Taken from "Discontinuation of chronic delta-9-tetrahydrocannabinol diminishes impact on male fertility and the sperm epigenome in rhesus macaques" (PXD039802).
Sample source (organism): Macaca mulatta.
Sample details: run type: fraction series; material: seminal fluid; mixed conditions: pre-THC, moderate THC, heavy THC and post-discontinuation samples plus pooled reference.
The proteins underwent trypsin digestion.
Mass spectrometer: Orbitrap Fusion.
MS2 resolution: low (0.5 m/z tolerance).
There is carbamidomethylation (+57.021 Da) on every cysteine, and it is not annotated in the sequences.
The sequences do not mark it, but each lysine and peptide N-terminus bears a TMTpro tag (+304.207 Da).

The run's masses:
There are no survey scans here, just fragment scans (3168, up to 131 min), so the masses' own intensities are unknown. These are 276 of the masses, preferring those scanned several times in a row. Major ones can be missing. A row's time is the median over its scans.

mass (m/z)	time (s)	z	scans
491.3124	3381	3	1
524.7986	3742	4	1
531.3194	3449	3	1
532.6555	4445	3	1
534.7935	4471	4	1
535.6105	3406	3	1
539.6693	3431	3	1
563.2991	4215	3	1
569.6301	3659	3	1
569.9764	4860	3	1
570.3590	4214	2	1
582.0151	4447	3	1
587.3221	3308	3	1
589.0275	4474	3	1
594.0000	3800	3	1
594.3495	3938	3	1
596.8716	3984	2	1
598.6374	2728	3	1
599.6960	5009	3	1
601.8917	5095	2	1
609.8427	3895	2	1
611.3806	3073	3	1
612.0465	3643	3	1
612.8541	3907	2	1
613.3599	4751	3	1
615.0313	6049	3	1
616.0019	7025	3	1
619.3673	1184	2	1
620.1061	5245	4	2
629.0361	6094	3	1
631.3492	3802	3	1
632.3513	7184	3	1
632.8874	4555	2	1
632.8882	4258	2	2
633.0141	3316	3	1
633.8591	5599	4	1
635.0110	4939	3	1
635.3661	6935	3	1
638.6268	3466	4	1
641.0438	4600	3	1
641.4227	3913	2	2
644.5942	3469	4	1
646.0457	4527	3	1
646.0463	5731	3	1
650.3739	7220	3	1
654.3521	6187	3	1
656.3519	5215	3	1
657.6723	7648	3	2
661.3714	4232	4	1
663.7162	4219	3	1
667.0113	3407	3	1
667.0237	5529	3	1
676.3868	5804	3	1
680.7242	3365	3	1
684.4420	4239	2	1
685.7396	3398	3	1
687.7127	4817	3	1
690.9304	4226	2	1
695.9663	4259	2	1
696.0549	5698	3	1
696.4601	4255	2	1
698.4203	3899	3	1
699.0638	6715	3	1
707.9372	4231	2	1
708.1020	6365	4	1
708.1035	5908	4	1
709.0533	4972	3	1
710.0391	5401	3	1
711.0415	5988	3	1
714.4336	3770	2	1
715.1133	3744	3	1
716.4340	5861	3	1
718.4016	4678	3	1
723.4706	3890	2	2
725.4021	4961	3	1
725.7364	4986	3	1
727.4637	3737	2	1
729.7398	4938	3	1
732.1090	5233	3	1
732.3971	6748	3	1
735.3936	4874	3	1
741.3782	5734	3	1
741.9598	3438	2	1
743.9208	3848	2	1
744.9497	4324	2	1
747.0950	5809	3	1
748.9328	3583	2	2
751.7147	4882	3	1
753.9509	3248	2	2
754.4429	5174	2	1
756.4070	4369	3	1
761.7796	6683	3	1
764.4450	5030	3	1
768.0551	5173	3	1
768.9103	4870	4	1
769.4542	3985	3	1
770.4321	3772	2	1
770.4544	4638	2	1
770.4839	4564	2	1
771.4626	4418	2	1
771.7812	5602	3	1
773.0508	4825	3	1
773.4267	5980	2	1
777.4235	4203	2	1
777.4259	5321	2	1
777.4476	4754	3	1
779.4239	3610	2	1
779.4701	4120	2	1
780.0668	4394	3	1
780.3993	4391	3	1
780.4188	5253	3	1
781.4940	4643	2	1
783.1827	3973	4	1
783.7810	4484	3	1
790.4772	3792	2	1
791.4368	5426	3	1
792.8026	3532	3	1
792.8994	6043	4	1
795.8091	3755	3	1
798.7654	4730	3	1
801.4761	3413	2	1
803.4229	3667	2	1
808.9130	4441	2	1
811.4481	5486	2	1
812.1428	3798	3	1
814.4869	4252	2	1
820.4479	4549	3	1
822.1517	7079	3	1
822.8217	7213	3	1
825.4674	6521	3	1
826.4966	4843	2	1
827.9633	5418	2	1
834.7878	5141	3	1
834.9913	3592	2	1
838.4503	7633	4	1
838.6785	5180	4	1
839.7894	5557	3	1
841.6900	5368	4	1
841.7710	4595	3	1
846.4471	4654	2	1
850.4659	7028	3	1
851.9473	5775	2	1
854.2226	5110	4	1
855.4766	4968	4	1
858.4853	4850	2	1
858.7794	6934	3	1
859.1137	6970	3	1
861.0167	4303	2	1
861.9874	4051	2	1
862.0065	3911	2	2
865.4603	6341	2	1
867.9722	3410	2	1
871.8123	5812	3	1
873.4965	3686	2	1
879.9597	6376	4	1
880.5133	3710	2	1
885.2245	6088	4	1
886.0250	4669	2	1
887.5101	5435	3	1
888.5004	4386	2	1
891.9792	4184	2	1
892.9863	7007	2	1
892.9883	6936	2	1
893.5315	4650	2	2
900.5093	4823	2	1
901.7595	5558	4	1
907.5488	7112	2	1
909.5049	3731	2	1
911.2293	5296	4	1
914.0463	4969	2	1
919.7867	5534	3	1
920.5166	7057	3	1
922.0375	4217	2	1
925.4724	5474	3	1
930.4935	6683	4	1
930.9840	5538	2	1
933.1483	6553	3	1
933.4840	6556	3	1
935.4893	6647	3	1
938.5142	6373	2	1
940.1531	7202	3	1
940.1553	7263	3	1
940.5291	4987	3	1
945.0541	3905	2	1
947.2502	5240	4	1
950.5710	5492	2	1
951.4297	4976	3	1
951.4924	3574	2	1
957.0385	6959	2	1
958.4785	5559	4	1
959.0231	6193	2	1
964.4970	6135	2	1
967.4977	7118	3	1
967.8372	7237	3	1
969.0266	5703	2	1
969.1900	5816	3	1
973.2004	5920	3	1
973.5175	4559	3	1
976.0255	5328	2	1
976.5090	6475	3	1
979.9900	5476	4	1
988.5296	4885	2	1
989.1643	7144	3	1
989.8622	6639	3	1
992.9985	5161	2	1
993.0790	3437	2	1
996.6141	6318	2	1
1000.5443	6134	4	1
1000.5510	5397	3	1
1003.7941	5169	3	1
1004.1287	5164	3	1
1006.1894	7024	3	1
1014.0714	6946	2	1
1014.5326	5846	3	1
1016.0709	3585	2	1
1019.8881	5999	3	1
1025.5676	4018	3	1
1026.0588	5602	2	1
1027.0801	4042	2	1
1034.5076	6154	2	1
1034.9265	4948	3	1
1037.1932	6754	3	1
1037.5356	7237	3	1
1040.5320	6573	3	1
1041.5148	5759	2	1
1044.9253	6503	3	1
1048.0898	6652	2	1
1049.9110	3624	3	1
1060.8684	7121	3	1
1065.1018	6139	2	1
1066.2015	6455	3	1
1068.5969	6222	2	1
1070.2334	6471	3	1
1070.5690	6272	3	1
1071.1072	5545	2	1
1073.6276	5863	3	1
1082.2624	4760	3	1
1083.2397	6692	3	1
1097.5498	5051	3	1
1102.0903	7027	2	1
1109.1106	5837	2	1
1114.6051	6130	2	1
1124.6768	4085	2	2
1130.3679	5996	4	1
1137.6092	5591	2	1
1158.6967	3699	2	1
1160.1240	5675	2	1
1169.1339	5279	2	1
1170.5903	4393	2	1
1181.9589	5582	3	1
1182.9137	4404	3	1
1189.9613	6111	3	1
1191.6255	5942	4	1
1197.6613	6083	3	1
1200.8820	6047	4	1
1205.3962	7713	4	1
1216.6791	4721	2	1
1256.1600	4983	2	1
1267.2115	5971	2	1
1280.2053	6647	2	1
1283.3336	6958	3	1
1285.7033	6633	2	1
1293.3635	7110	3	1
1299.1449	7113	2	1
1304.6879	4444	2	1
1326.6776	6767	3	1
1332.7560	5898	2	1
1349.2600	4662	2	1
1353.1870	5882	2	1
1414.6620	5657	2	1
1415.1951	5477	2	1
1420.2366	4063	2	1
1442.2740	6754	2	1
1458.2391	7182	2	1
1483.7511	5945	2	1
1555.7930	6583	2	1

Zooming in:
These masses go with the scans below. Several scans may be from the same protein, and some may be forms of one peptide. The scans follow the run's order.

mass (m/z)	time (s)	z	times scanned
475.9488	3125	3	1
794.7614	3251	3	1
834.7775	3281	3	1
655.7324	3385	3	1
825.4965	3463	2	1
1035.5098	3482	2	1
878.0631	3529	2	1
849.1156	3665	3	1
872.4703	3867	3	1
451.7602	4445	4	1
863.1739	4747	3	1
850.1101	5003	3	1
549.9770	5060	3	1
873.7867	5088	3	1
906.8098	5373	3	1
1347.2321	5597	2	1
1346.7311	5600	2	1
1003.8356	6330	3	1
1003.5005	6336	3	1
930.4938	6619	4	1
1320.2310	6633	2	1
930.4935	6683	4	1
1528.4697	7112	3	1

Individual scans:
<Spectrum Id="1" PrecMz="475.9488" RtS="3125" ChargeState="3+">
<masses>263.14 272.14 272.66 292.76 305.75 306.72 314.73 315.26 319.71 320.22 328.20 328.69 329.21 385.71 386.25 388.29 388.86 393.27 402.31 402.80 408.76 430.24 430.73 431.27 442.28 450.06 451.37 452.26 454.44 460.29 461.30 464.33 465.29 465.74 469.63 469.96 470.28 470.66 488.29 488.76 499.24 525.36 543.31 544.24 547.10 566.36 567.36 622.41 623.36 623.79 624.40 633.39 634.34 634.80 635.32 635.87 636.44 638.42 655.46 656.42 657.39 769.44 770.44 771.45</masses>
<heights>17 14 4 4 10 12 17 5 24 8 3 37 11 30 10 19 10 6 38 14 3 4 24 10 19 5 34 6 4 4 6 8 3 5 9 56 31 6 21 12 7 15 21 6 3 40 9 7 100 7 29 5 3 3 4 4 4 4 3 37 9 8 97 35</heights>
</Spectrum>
Annotation: {"272.14": "b2^2", "328.69": "b3^2", "385.71": "y4^2", "402.31": "b4^2", "430.73": "b5^2", "442.28": "b1 or y5^2", "451.37": "y1", "452.26": "y1 isotope", "469.96": "p-18^3", "488.29": "b6^2", "525.36": "b2-18", "543.31": "b2", "544.24": "b2 isotope", "566.36": "y2", "567.36": "y2 isotope", "623.36": "y3", "638.42": "b3-18", "656.42": "b3", "657.39": "b3 isotope", "770.44": "y4", "771.45": "y4 isotope"}
First choice: HTLFGDK, probability 99%
Protein: Albumin (ALB, Q28522)

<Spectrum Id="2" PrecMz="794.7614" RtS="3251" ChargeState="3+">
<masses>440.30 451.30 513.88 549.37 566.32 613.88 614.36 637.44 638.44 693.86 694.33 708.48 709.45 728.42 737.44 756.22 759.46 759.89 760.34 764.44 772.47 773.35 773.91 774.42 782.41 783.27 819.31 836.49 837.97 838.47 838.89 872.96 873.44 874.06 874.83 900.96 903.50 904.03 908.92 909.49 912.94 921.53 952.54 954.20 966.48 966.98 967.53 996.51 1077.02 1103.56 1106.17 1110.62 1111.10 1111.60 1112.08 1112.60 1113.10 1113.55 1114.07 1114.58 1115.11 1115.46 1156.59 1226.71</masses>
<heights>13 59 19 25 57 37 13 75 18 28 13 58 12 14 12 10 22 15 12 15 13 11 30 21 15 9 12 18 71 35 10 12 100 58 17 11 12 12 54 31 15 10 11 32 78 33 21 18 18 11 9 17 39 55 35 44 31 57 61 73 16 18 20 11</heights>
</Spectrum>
Annotation: {"440.30": "b3^2", "451.30": "y1", "513.88": "b4^2", "549.37": "b5^2 or y2-17", "566.32": "y2", "613.88": "b6^2", "637.44": "y3", "638.44": "y3 isotope", "693.86": "b7^2", "708.48": "y4", "737.44": "b1", "773.91": "b8^2", "836.49": "y5", "837.97": "b9^2", "873.44": "b10^2", "908.92": "b11^2", "966.48": "b12^2", "996.51": "y6", "1156.59": "y7", "1226.71": "b6"}
First choice: KAAFAECCQAADK, probability 99%
Protein: Albumin (ALB, Q28522)

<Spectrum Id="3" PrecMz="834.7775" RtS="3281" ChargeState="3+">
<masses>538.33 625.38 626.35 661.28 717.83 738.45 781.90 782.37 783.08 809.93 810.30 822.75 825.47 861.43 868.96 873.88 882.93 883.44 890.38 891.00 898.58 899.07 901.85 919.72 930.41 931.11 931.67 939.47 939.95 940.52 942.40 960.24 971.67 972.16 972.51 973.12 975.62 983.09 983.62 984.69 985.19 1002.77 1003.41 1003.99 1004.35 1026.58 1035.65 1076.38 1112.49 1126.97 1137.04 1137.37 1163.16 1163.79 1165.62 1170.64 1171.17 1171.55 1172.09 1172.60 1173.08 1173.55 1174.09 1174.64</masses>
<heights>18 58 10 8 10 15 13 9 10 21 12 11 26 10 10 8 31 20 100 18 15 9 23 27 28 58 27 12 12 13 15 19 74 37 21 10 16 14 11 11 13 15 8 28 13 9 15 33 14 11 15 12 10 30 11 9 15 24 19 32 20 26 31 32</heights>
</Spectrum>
Annotation: {"538.33": "y2", "625.38": "y3", "626.35": "y3 isotope", "717.83": "b6^2", "738.45": "y4", "781.90": "b7^2", "825.47": "y5", "882.93": "b9^2", "939.47": "b10^2", "940.52": "y6", "983.09": "b11^2", "1026.58": "b12^2", "1174.64": "b4-17"}
First choice: KYMCENQDSISSK, probability 99%
Protein: Albumin (ALB, Q28522)

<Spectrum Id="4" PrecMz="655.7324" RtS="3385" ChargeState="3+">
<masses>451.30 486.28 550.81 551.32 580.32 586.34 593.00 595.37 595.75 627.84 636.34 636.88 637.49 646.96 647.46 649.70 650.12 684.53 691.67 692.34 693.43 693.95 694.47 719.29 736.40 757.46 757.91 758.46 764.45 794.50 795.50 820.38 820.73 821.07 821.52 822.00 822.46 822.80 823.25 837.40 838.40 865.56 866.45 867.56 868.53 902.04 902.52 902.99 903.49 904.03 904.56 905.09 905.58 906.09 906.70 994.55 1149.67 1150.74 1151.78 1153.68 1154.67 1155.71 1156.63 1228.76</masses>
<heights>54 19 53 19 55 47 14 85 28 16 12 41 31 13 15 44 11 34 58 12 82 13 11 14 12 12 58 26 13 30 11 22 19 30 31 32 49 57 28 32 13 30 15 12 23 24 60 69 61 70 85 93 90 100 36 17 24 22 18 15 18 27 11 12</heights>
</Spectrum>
Annotation: {"451.30": "y1", "486.28": "b3^2", "550.81": "b4^2", "580.32": "y2", "586.34": "b5^2", "627.84": "b6-18^2", "636.88": "b6^2", "649.70": "p-18^3", "693.43": "y3", "757.91": "b8^2", "794.50": "y4", "795.50": "y4 isotope", "865.56": "y5", "866.45": "y5 isotope", "994.55": "y6", "1153.68": "b5-18", "1228.76": "y8"}
First choice: KAYEATLEK, probability 99%
Protein: Albumin (ALB, Q28522)

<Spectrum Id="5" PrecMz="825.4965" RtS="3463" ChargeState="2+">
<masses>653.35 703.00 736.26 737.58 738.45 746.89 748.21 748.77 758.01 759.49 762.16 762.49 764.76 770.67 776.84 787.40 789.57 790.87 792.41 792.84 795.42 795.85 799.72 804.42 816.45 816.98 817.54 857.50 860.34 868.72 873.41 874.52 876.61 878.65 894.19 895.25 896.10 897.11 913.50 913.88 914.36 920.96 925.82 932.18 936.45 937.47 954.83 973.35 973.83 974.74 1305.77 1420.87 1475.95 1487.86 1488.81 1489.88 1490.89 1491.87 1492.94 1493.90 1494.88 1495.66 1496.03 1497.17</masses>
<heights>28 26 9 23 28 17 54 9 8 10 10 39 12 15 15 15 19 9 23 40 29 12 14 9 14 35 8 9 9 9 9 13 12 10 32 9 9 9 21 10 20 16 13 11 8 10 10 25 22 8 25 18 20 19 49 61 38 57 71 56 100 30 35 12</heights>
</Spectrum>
Annotation: {"737.58": "b1", "816.98": "p-18^2", "913.50": "y7", "1305.77": "b5", "1475.95": "b7"}
First choice: KYLYEVAR, probability 85%
Protein: Albumin (ALB, Q28522)

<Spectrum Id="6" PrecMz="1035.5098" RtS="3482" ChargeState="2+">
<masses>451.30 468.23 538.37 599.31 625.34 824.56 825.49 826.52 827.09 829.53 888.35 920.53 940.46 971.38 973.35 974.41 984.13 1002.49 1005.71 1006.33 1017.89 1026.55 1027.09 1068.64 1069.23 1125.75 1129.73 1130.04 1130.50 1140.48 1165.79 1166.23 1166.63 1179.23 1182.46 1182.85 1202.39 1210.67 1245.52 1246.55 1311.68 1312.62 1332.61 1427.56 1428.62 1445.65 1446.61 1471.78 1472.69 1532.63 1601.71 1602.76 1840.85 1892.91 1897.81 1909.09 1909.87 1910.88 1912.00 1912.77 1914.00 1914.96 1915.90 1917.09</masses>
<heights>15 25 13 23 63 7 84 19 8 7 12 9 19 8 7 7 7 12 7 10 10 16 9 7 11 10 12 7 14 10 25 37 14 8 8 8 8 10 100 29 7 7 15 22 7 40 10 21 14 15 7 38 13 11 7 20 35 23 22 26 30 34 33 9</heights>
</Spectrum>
Relative to scan 3, this peptide measures about 432.31 Da lighter. Recurring here: scan 3's y2, y3, y5 and y6.
Annotation: {"451.30": "y1", "468.23": "b1", "538.37": "y2", "599.31": "b2", "625.34": "y3", "825.49": "y5", "826.52": "y5 isotope", "888.35": "b4", "940.46": "y6", "1002.49": "b5", "1026.55": "p-18^2", "1068.64": "y7", "1130.50": "b6", "1245.52": "b7", "1246.55": "b7 isotope", "1311.68": "y9", "1332.61": "b8", "1427.56": "b9-18", "1445.65": "b9", "1446.61": "b9 isotope", "1471.78": "y10", "1472.69": "y10 isotope", "1532.63": "b10", "1601.71": "b11-18", "1602.76": "y11"}
First choice: YMCENQDSISSK, probability 99%
Protein: Albumin (ALB, Q28522)

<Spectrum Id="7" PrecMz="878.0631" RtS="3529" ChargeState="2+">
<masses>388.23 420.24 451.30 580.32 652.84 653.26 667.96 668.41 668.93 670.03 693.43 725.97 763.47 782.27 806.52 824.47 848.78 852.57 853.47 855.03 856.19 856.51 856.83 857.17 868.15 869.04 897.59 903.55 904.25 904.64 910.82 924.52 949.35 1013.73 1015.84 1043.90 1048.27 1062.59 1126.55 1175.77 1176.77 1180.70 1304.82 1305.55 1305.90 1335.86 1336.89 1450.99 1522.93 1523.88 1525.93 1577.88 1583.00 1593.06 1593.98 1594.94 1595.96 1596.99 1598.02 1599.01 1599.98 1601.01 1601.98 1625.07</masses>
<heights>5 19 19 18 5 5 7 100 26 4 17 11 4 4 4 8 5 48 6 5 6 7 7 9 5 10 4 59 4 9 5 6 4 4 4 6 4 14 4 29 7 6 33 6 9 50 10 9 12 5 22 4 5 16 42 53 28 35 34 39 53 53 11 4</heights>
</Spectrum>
Annotation: {"420.24": "b1", "451.30": "y1", "580.32": "y2", "652.84": "b6^2", "668.41": "y6^2", "693.43": "y3", "806.52": "y4", "824.47": "a2", "852.57": "b2", "853.47": "b2 isotope", "869.04": "p-18^2", "903.55": "y5", "1062.59": "b4", "1175.77": "b5", "1176.77": "b5 isotope", "1304.82": "b6", "1335.86": "y6", "1336.89": "y6 isotope"}
First choice: DKPLLEK, probability 99%
Protein: Albumin (ALB, Q28522)

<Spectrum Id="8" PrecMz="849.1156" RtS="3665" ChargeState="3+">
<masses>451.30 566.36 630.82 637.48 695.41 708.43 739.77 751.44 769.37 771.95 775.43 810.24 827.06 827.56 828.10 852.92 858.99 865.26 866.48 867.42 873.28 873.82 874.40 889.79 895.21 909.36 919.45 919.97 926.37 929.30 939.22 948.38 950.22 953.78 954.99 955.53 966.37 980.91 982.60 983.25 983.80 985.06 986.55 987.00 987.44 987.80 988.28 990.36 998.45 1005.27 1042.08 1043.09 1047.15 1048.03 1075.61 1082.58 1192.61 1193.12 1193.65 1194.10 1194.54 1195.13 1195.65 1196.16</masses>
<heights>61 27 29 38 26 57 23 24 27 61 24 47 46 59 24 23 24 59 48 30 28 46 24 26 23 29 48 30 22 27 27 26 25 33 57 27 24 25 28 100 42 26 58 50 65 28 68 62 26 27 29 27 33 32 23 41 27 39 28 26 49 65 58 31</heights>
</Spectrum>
Relative to scan 2, this peptide measures about 163.06 Da heavier. The peaks in common include scan 2's y1, y2, y3 and y4. Shifted by that mass, divided by the ion's charge: that scan's b6^2 to 695.41 (b7^2 here), b7^2 to 775.43 (b8^2 here), b9^2 to 919.45 (b10^2 here), b10^2 to 954.99 (b11^2 here), b11^2 to 990.36 (b12^2 here).
Annotation: {"451.30": "y1", "566.36": "y2", "630.82": "b6^2", "637.48": "y3", "695.41": "b7^2", "708.43": "y4", "775.43": "b8^2", "919.45": "b10^2", "954.99": "b11^2", "990.36": "b12^2"}
First choice: YKAAFAECCQAADK, probability 99%
Protein: Albumin (ALB, Q28522)

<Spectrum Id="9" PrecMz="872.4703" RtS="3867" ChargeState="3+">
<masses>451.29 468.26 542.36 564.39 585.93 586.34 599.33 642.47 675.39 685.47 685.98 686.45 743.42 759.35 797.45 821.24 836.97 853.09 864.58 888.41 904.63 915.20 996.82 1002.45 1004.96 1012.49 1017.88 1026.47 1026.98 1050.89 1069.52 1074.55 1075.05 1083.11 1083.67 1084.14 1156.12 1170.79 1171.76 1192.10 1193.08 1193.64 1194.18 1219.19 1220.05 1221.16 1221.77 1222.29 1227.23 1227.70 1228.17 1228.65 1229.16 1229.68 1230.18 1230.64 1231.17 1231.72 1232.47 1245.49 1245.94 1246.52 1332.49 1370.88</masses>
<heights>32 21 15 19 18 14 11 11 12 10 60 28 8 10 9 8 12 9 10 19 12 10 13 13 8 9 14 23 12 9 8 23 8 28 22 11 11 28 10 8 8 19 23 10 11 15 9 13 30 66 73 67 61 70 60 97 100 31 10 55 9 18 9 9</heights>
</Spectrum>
Compared with scan 6, the neutral mass is about 545.38 Da heavier. The peaks in common include scan 6's b1, b2, b4, b5, b7, b8 and y1. Shifted by that mass: scan 6's y2 to 1083.67 (y4 here), y3 to 1170.79 (y5 here), y5 to 1370.88 (y7 here).
Annotation: {"451.29": "y1", "468.26": "b1", "542.36": "y4^2", "564.39": "y2", "585.93": "y5^2", "599.33": "b2", "642.47": "y6^2", "685.98": "y7^2", "743.42": "y8^2", "759.35": "b3", "864.58": "y10^2", "888.41": "b4", "996.82": "y3", "1002.45": "b5", "1026.47": "b12^2", "1083.11": "b13^2", "1083.67": "y4", "1170.79": "y5", "1171.76": "y5 isotope", "1245.49": "b7", "1332.49": "b8", "1370.88": "y7"}
First choice: YMCENQDSISSKLK, probability 99%
Protein: Albumin (ALB, Q28522)

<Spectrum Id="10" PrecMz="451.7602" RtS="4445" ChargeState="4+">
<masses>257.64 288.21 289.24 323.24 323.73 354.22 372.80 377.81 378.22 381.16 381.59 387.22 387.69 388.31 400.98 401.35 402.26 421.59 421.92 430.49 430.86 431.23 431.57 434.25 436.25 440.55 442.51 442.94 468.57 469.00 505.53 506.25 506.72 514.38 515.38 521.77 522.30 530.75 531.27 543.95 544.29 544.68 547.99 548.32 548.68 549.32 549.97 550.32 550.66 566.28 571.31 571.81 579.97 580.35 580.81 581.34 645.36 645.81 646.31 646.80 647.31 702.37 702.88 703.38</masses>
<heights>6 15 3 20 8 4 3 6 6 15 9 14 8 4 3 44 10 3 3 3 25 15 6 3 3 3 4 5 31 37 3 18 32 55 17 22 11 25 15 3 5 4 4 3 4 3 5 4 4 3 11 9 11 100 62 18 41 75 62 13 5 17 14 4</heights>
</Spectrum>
Annotation: {"288.21": "y2", "323.24": "y5^2", "372.80": "y6^2", "401.35": "y3", "402.26": "y3 isotope", "431.23": "b8^3", "514.38": "y4", "515.38": "y4 isotope", "521.77": "b6-18^2", "530.75": "b6^2", "571.31": "b7-18^2", "580.35": "b7^2", "645.36": "y5", "645.81": "b8^2", "702.37": "b9^2"}
First choice: RHPDYSVMLLLR, probability 99%
Protein: Albumin (ALB, Q28522)

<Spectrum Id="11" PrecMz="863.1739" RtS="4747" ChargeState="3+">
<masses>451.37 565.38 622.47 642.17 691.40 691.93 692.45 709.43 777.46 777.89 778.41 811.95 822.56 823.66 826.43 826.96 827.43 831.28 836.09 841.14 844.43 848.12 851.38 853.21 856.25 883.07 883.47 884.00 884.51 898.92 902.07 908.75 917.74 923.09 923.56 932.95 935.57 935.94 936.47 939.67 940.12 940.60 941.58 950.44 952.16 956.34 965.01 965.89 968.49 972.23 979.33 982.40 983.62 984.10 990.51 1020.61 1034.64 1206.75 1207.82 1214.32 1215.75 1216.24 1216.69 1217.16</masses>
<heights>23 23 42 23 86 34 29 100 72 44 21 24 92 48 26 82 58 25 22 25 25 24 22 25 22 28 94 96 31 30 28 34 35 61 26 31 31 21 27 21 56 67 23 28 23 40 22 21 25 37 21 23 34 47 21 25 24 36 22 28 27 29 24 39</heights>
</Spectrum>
Annotation: {"451.37": "y1", "565.38": "y2", "622.47": "y3", "691.40": "b7^2 or y4-18", "709.43": "y4", "777.46": "b9^2", "822.56": "y5", "823.66": "y5 isotope", "826.96": "b10^2", "884.00": "b11^2", "935.57": "y6", "940.12": "b12^2", "983.62": "b13^2", "1034.64": "y7", "1206.75": "y9", "1207.82": "y9 isotope"}
First choice: SLKEISDGDVIISGNK, probability 99%
Protein: Epidermal growth factor receptor (EGFR, P55245)

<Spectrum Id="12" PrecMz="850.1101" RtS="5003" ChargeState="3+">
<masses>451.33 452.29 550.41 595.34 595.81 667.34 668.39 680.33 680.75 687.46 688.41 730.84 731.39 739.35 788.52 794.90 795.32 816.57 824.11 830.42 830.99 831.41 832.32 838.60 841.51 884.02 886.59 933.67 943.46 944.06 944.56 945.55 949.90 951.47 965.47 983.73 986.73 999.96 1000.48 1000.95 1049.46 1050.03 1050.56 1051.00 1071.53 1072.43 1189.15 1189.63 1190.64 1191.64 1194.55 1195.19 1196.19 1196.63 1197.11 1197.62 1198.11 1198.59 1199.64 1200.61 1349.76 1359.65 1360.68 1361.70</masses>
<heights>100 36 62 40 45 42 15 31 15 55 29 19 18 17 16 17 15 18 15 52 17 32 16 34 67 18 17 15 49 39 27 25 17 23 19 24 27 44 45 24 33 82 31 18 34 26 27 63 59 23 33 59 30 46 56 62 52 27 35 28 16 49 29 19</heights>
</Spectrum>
Annotation: {"451.33": "y1", "550.41": "y2", "595.81": "y7^2", "667.34": "b3", "668.39": "b3 isotope", "680.33": "b8^2", "687.46": "y3", "688.41": "y3 isotope", "739.35": "y9^2", "816.57": "y4", "830.42": "b4", "943.46": "b5", "945.55": "y5", "999.96": "b13^2", "1049.46": "b14^2 or y14^2", "1071.53": "b6", "1072.43": "b6 isotope", "1189.63": "y7", "1190.64": "y7 isotope", "1199.64": "b7", "1200.61": "b7 isotope", "1349.76": "y8", "1359.65": "b8", "1360.68": "b8 isotope"}
First choice: FSQYLQQCPFEEHVK, probability 99%
Protein: Albumin (ALB, Q28522)

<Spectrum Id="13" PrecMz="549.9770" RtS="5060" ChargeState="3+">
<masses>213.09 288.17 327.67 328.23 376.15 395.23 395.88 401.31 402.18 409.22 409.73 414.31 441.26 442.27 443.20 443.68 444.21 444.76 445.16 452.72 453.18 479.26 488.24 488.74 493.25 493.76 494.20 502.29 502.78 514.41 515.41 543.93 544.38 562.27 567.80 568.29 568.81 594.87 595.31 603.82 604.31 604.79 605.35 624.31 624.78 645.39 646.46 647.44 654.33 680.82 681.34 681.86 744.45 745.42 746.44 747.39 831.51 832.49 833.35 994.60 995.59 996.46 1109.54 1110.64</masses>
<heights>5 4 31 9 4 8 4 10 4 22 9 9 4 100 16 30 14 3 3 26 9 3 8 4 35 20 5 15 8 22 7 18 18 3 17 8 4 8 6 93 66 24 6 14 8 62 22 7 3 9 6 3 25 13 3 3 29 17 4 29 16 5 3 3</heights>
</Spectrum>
Against scan 10, this peptide measures about 156.10 Da lighter. The peaks in common include scan 10's y2, y3, y4 and y5. Moved by the same mass, divided by the ion's charge: scan 10's b6^2 to 452.72 (b5^2 here), b7^2 to 502.29 (b6^2 here), b8^2 to 567.80 (b7^2 here), b9^2 to 624.31 (b8^2 here).
Annotation: {"288.17": "y2", "327.67": "b3^2", "401.31": "y3", "409.22": "b4^2", "414.31": "a1", "442.27": "b1", "443.20": "b1 isotope", "443.68": "b5-18^2", "452.72": "b5^2", "488.74": "y8-18^2", "493.25": "b6-18^2", "502.29": "b6^2", "514.41": "y4", "515.41": "y4 isotope", "543.93": "p-18^3", "567.80": "b7^2", "594.87": "y10-18^2", "603.82": "y10^2", "624.31": "b8^2", "645.39": "y5", "646.46": "y5 isotope", "654.33": "b3", "680.82": "b9^2", "744.45": "y6", "745.42": "y6 isotope", "831.51": "y7", "832.49": "y7 isotope", "994.60": "y8", "995.59": "y8 isotope", "1109.54": "y9", "1110.64": "y9 isotope"}
First choice: HPDYSVMLLLR, probability 99%
Protein: Albumin (ALB, Q28522)

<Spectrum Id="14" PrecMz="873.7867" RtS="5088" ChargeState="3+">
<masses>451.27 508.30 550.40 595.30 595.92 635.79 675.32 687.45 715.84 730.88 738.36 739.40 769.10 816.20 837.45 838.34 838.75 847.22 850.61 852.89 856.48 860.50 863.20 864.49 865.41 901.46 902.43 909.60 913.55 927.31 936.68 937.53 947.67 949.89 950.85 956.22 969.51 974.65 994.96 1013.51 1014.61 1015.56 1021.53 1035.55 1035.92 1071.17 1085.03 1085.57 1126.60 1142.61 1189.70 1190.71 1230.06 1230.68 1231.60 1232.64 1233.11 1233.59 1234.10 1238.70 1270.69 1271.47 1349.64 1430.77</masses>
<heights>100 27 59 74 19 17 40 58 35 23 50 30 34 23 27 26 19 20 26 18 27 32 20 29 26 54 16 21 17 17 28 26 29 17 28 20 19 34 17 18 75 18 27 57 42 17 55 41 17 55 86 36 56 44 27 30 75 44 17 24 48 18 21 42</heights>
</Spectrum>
Relative to scan 12, the neutral mass is about 71.03 Da heavier. Shared peaks include that scan's y1, y2, y3, y7 and y8. Moved by the same mass: that scan's b3 to 738.36 (b4 here), b4 to 901.46 (b5 here), b5 to 1014.61 (b6 here), b6 to 1142.61 (b7 here), b7 to 1270.69 (b8 here).
Annotation: {"451.27": "y1", "550.40": "y2", "595.30": "y7^2", "635.79": "b8^2", "675.32": "y8^2", "687.45": "y3", "715.84": "b9^2", "738.36": "b4", "901.46": "b5", "1014.61": "b6", "1015.56": "b6 isotope", "1035.55": "b14^2", "1085.03": "b15^2", "1142.61": "b7", "1189.70": "y7", "1190.71": "y7 isotope", "1270.69": "b8", "1349.64": "y8", "1430.77": "b9"}
First choice: AFSQYLQQCPFEEHVK, probability 99%
Protein: Albumin (ALB, Q28522)

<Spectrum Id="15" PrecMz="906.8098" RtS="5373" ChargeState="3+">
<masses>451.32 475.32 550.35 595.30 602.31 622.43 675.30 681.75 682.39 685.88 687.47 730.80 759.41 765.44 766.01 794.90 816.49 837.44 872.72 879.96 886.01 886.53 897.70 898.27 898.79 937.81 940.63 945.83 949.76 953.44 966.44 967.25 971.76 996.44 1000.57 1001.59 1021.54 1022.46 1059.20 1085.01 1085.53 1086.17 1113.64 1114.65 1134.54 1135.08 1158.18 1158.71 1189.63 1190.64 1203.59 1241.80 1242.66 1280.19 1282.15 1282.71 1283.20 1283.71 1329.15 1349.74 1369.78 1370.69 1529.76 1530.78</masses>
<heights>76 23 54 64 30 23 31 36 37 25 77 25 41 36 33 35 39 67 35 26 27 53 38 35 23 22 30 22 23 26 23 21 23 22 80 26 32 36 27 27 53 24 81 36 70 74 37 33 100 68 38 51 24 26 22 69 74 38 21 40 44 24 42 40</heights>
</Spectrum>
Compared with scan 14, this peptide measures about 99.07 Da heavier. Shared peaks include scan 14's y1, y2, y3, y7, y7^2, y8 and y8^2. Shifted by that mass: that scan's b4 to 837.44 (b5 here), b5 to 1000.57 (b6 here), b6 to 1113.64 (b7 here), b8 to 1369.78 (b9 here), b9 to 1529.76 (b10 here).
Annotation: {"451.32": "y1", "475.32": "b2", "550.35": "y2", "595.30": "y7^2", "622.43": "b3", "675.30": "y8^2", "687.47": "y3", "765.44": "b10^2", "816.49": "y4", "837.44": "b5", "996.44": "y13-18^2", "1000.57": "b6", "1001.59": "b6 isotope", "1085.01": "b15^2", "1113.64": "b7", "1114.65": "b7 isotope", "1134.54": "b16^2", "1158.18": "y16^2", "1189.63": "y7", "1190.64": "y7 isotope", "1349.74": "y8", "1369.78": "b9", "1370.69": "b9 isotope", "1529.76": "b10", "1530.78": "b10 isotope"}
First choice: VAFSQYLQQCPFEEHVK, probability 99%
Protein: Albumin (ALB, Q28522)

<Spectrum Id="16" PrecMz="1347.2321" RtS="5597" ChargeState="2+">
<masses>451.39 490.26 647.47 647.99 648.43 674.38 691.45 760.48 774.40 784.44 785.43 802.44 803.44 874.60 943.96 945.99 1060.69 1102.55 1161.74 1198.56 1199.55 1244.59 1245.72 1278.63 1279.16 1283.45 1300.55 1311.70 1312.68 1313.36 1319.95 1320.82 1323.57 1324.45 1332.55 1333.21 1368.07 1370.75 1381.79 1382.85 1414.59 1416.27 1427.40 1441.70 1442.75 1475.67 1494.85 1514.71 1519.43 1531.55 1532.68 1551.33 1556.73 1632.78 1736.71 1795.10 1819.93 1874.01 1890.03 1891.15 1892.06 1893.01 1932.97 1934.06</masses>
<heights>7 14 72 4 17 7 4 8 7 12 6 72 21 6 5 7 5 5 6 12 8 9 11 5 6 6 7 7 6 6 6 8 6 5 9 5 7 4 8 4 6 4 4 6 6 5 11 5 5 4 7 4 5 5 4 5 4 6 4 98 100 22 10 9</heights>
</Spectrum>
Annotation: {"451.39": "y1", "490.26": "b2", "647.47": "y3", "674.38": "b4", "691.45": "y9^2", "760.48": "y4", "774.40": "a5", "784.44": "b5-18", "802.44": "b5", "803.44": "b5 isotope", "874.60": "y5", "945.99": "y14^2", "1060.69": "y6", "1161.74": "y7", "1198.56": "b9", "1199.55": "b9 isotope", "1311.70": "b10", "1312.68": "b10 isotope", "1381.79": "y9", "1382.85": "y9 isotope", "1494.85": "y10", "1514.71": "b12-17", "1632.78": "b13", "1874.01": "y14-17", "1891.15": "y14", "1892.06": "y14 isotope", "1932.97": "b15", "1934.06": "b15 isotope"}
First choice: ANPSQPPSDLGYTWNIPVK via the M+1 peak, probability 99%
Protein: Aminopeptidase (ENPEP, F7GTW9)

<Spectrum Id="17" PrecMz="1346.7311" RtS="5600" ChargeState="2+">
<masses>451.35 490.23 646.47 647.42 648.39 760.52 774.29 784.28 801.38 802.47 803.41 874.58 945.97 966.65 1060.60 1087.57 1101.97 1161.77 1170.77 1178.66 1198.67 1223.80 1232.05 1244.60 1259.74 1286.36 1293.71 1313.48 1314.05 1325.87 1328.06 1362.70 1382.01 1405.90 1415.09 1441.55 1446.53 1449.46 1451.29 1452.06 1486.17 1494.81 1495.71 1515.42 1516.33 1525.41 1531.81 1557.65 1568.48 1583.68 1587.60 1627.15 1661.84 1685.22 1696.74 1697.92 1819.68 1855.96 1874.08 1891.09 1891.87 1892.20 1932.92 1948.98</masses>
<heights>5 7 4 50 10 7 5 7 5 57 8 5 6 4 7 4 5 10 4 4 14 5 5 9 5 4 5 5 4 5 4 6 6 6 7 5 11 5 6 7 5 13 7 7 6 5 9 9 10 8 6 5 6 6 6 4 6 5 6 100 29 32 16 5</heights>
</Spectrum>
Annotation: {"451.35": "y1", "490.23": "b2", "646.47": "a4", "647.42": "y3", "648.39": "y3 isotope", "760.52": "y4", "784.28": "b5-18", "802.47": "b5", "803.41": "b5 isotope", "874.58": "y5", "945.97": "y14^2", "1060.60": "y6", "1161.77": "y7", "1198.67": "b9", "1293.71": "b10-18", "1494.81": "y10", "1495.71": "y10 isotope", "1531.81": "b12", "1874.08": "y14-17", "1891.09": "y14", "1932.92": "b15"}
First choice: ANPSQPPSDLGYTWNIPVK, probability 99%
Protein: Aminopeptidase (ENPEP, F7GTW9)

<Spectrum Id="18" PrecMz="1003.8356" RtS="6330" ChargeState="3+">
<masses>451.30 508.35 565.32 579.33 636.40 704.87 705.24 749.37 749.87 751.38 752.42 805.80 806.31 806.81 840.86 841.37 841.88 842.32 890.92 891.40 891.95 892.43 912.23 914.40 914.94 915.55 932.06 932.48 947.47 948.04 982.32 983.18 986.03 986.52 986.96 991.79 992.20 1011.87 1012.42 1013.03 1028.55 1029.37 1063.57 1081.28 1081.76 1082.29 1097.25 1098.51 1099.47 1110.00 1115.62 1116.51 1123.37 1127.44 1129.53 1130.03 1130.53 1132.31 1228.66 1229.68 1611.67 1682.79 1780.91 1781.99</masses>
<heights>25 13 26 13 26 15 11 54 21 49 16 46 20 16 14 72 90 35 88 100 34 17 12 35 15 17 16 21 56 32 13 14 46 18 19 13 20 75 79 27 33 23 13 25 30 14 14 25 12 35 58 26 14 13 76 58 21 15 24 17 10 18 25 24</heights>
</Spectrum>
Annotation: {"451.30": "y1", "565.32": "y2", "579.33": "a3", "636.40": "y3", "749.37": "b10^2", "751.38": "y4", "752.42": "y4 isotope", "805.80": "b11^2", "841.88": "b12^2", "891.40": "b13^2", "914.40": "y5", "947.47": "b14^2", "1028.55": "y6", "1029.37": "y6 isotope", "1098.51": "y7-17", "1099.47": "y7-17 isotope", "1115.62": "y7", "1116.51": "y7 isotope", "1129.53": "b17^2", "1228.66": "y8", "1229.68": "y8 isotope", "1780.91": "b13", "1781.99": "b13 isotope"}
First choice: GNMYYENSYALAVLSNYDANK via the M+1 peak, probability 75%; or GN[Deamidated]MYYENSYALAVLSNYDANK, probability 10%
Either deamidation, or the instrument picked a heavier isotope.
Protein: Epidermal growth factor receptor (EGFR, P55245)

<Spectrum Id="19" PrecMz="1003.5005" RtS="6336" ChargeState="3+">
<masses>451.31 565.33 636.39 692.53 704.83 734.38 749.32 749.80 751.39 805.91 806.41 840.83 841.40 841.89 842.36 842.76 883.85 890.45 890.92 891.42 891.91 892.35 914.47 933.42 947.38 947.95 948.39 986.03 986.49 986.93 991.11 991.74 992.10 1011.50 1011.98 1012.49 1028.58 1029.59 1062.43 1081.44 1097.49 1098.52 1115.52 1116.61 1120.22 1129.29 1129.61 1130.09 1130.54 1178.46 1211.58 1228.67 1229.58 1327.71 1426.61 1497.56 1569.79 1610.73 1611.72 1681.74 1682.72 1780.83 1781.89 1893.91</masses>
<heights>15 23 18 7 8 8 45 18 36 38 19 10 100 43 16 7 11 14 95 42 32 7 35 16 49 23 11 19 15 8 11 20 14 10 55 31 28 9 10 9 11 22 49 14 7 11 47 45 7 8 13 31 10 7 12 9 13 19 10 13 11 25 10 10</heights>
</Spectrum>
Annotation: {"451.31": "y1", "565.33": "y2", "636.39": "y3", "734.38": "y4-17", "749.32": "b10^2", "751.39": "y4", "805.91": "b11^2", "841.40": "b12^2", "890.92": "b13^2", "914.47": "y5", "933.42": "b5", "947.38": "b14^2", "991.11": "b15^2", "1011.50": "y6-17", "1028.58": "y6", "1029.59": "y6 isotope", "1062.43": "b6", "1097.49": "y7-18", "1098.52": "y7-17", "1115.52": "y7", "1116.61": "y7 isotope", "1120.22": "y17^2", "1129.61": "b17^2", "1211.58": "y8-17", "1228.67": "y8", "1229.58": "y8 isotope", "1327.71": "y9", "1426.61": "b9", "1497.56": "b10", "1610.73": "b11", "1611.72": "b11 isotope", "1681.74": "b12", "1682.72": "b12 isotope", "1780.83": "b13", "1781.89": "b13 isotope", "1893.91": "b14"}
First choice: GNMYYENSYALAVLSNYDANK, probability 99%
Protein: Epidermal growth factor receptor (EGFR, P55245)

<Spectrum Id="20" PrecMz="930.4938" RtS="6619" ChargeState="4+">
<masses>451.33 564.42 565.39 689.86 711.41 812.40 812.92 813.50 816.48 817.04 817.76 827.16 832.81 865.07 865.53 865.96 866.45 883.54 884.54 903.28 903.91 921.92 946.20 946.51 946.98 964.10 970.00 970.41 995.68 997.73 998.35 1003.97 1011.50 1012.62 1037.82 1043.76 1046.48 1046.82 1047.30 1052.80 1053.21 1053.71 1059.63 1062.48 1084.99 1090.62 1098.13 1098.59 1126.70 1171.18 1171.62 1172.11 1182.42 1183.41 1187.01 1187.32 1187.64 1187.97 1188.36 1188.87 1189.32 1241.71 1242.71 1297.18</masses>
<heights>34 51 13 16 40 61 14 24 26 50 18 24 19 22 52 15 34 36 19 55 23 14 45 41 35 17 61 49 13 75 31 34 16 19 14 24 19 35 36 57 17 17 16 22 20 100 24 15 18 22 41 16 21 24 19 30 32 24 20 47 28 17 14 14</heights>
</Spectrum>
Annotation: {"451.33": "y1", "564.42": "y2", "565.39": "y2 isotope", "689.86": "y9^2", "711.41": "y3", "812.40": "y4", "816.48": "b12^2", "883.54": "y5", "884.54": "y5 isotope", "903.28": "b21^3", "946.20": "b22^3", "970.00": "b23^3", "1011.50": "b15^2", "1012.62": "y6", "1052.80": "b25^3", "1126.70": "y7", "1171.62": "b18^2", "1241.71": "y8", "1242.71": "y8 isotope", "1297.18": "b20^2"}
First choice: PNLPPLVRPEVDVMCTAFHDNEATFLK, probability 99%
Protein: Albumin (ALB, Q28522)

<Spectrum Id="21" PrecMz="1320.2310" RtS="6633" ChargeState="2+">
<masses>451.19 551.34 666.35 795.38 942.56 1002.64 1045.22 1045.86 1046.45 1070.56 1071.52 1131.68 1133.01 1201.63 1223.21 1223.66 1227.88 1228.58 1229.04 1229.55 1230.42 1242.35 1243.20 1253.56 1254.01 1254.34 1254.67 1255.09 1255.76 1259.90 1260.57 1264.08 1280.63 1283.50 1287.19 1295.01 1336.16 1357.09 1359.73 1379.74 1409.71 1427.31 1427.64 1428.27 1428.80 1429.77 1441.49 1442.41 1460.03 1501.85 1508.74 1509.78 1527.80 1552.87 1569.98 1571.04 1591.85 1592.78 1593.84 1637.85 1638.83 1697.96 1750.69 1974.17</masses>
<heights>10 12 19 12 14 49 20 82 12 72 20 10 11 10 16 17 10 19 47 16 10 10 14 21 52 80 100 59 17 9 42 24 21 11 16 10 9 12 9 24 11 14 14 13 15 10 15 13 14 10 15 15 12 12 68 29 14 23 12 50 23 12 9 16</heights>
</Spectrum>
Annotation: {"451.19": "y1", "551.34": "b2", "666.35": "b3", "795.38": "b4", "942.56": "b5", "1002.64": "y6", "1045.22": "y15^2", "1070.56": "b6", "1071.52": "b6 isotope", "1131.68": "y7", "1260.57": "y8", "1280.63": "b8", "1359.73": "y9", "1379.74": "b9", "1508.74": "b10", "1509.78": "b10 isotope", "1552.87": "y11-17", "1569.98": "y11", "1571.04": "y11 isotope", "1637.85": "b11", "1638.83": "b11 isotope", "1697.96": "y12", "1974.17": "y14"}
First choice: VFDEFQPLVEEPQNLVK, probability 99%
Protein: Albumin (ALB, Q28522)

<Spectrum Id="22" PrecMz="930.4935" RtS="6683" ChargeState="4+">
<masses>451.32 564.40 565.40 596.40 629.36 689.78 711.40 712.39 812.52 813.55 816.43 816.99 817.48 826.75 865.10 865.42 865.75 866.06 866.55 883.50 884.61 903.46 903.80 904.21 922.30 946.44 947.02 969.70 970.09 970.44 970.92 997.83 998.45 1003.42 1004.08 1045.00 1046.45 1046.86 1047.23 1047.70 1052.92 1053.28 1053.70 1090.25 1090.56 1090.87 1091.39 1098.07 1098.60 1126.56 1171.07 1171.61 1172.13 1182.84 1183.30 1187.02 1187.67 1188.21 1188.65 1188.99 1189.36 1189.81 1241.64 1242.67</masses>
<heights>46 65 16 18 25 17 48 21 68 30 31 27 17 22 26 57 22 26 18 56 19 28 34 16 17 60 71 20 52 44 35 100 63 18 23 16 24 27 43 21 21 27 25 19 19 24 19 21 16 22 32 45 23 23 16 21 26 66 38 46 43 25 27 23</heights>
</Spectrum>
Same precursor as scan 20. The peaks in common include scan 20's b23^3, y1, y2, y3, y4, y5, y7 and y8.
Annotation: {"451.32": "y1", "564.40": "y2", "565.40": "y2 isotope", "596.40": "b8^2", "629.36": "b3", "711.40": "y3", "712.39": "y3 isotope", "812.52": "y4", "813.55": "y4 isotope", "816.43": "b12^2", "866.06": "b13^2", "883.50": "y5", "884.61": "y5 isotope", "903.46": "b21^3", "946.44": "b22^3", "970.09": "b23^3", "1045.00": "y15^2", "1090.56": "b26^3", "1098.07": "b17^2", "1126.56": "y7", "1171.61": "b18^2", "1241.64": "y8", "1242.67": "y8 isotope"}
First choice: PNLPPLVRPEVDVMCTAFHDNEATFLK, probability 99%
Protein: Albumin (ALB, Q28522)

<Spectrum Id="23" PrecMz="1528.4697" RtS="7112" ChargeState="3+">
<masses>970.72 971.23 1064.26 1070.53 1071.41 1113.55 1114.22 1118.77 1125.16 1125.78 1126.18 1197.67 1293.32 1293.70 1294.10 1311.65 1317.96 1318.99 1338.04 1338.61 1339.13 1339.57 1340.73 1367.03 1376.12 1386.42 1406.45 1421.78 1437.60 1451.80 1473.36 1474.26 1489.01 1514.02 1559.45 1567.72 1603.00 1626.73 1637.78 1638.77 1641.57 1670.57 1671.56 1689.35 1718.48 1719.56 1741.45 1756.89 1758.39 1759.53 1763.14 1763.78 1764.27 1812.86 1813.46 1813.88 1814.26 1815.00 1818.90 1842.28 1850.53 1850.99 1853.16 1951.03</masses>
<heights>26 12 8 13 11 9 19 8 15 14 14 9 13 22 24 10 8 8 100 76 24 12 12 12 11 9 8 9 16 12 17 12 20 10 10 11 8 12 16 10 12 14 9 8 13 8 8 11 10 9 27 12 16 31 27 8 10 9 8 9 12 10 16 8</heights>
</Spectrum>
Annotation: {"1070.53": "b6", "1197.67": "y14^2", "1311.65": "b17^2", "1473.36": "y19^2", "1637.78": "b11", "1638.77": "b11 isotope", "1756.89": "y24^2"}
First choice: VFDEFQPLVEEPQNLVKQNCELFEQLGEYK via the M+1 peak, probability 55%
Protein: Albumin (ALB, Q28522), if the peptide is right

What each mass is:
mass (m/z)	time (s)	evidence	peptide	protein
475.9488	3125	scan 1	HTLFGDK	ALB
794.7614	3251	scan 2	KAAFAECCQAADK	ALB
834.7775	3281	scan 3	KYMCENQDSISSK	ALB
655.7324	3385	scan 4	KAYEATLEK	ALB
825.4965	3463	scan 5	KYLYEVAR	ALB
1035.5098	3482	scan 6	YMCENQDSISSK	ALB
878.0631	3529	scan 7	DKPLLEK	ALB
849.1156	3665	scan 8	YKAAFAECCQAADK	ALB
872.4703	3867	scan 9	YMCENQDSISSKLK	ALB
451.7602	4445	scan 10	RHPDYSVMLLLR	ALB
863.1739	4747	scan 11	SLKEISDGDVIISGNK	EGFR
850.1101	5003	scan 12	FSQYLQQCPFEEHVK	ALB
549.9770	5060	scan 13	HPDYSVMLLLR	ALB
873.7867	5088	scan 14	AFSQYLQQCPFEEHVK	ALB
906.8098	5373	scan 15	VAFSQYLQQCPFEEHVK	ALB
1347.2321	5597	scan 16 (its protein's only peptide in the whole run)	ANPSQPPSDLGYTWNIPVK via the M+1 peak	ENPEP (rests on one peptide)
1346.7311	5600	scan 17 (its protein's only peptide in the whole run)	ANPSQPPSDLGYTWNIPVK	ENPEP (rests on one peptide)
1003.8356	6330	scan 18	GNMYYENSYALAVLSNYDANK via the M+1 peak (uncertain)	EGFR
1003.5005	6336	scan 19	GNMYYENSYALAVLSNYDANK	EGFR
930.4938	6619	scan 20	PNLPPLVRPEVDVMCTAFHDNEATFLK	ALB
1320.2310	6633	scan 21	VFDEFQPLVEEPQNLVK	ALB
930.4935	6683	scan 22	PNLPPLVRPEVDVMCTAFHDNEATFLK	ALB
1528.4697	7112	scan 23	VFDEFQPLVEEPQNLVKQNCELFEQLGEYK via the M+1 peak (uncertain)	ALB, if the peptide is right

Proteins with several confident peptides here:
- Scans 1, 2, 3, 4, 5, 6, 7, 8, 9, 10, 12, 13, 14, 15, 20, 21 and 22: 16 peptides of Albumin (ALB, Q28522). These scans cover residues 41-57, 83-89, 126-160, 177-190, 278-292, 296-302, 353-364, 367-375 and 389-405 of its 600 residues. Scan 23 may belong here too.
- Scans 11, 18 and 19: 2 peptides of Epidermal growth factor receptor (EGFR, P55245). These scans cover residues 109-129 and 452-467 of its 1210 residues.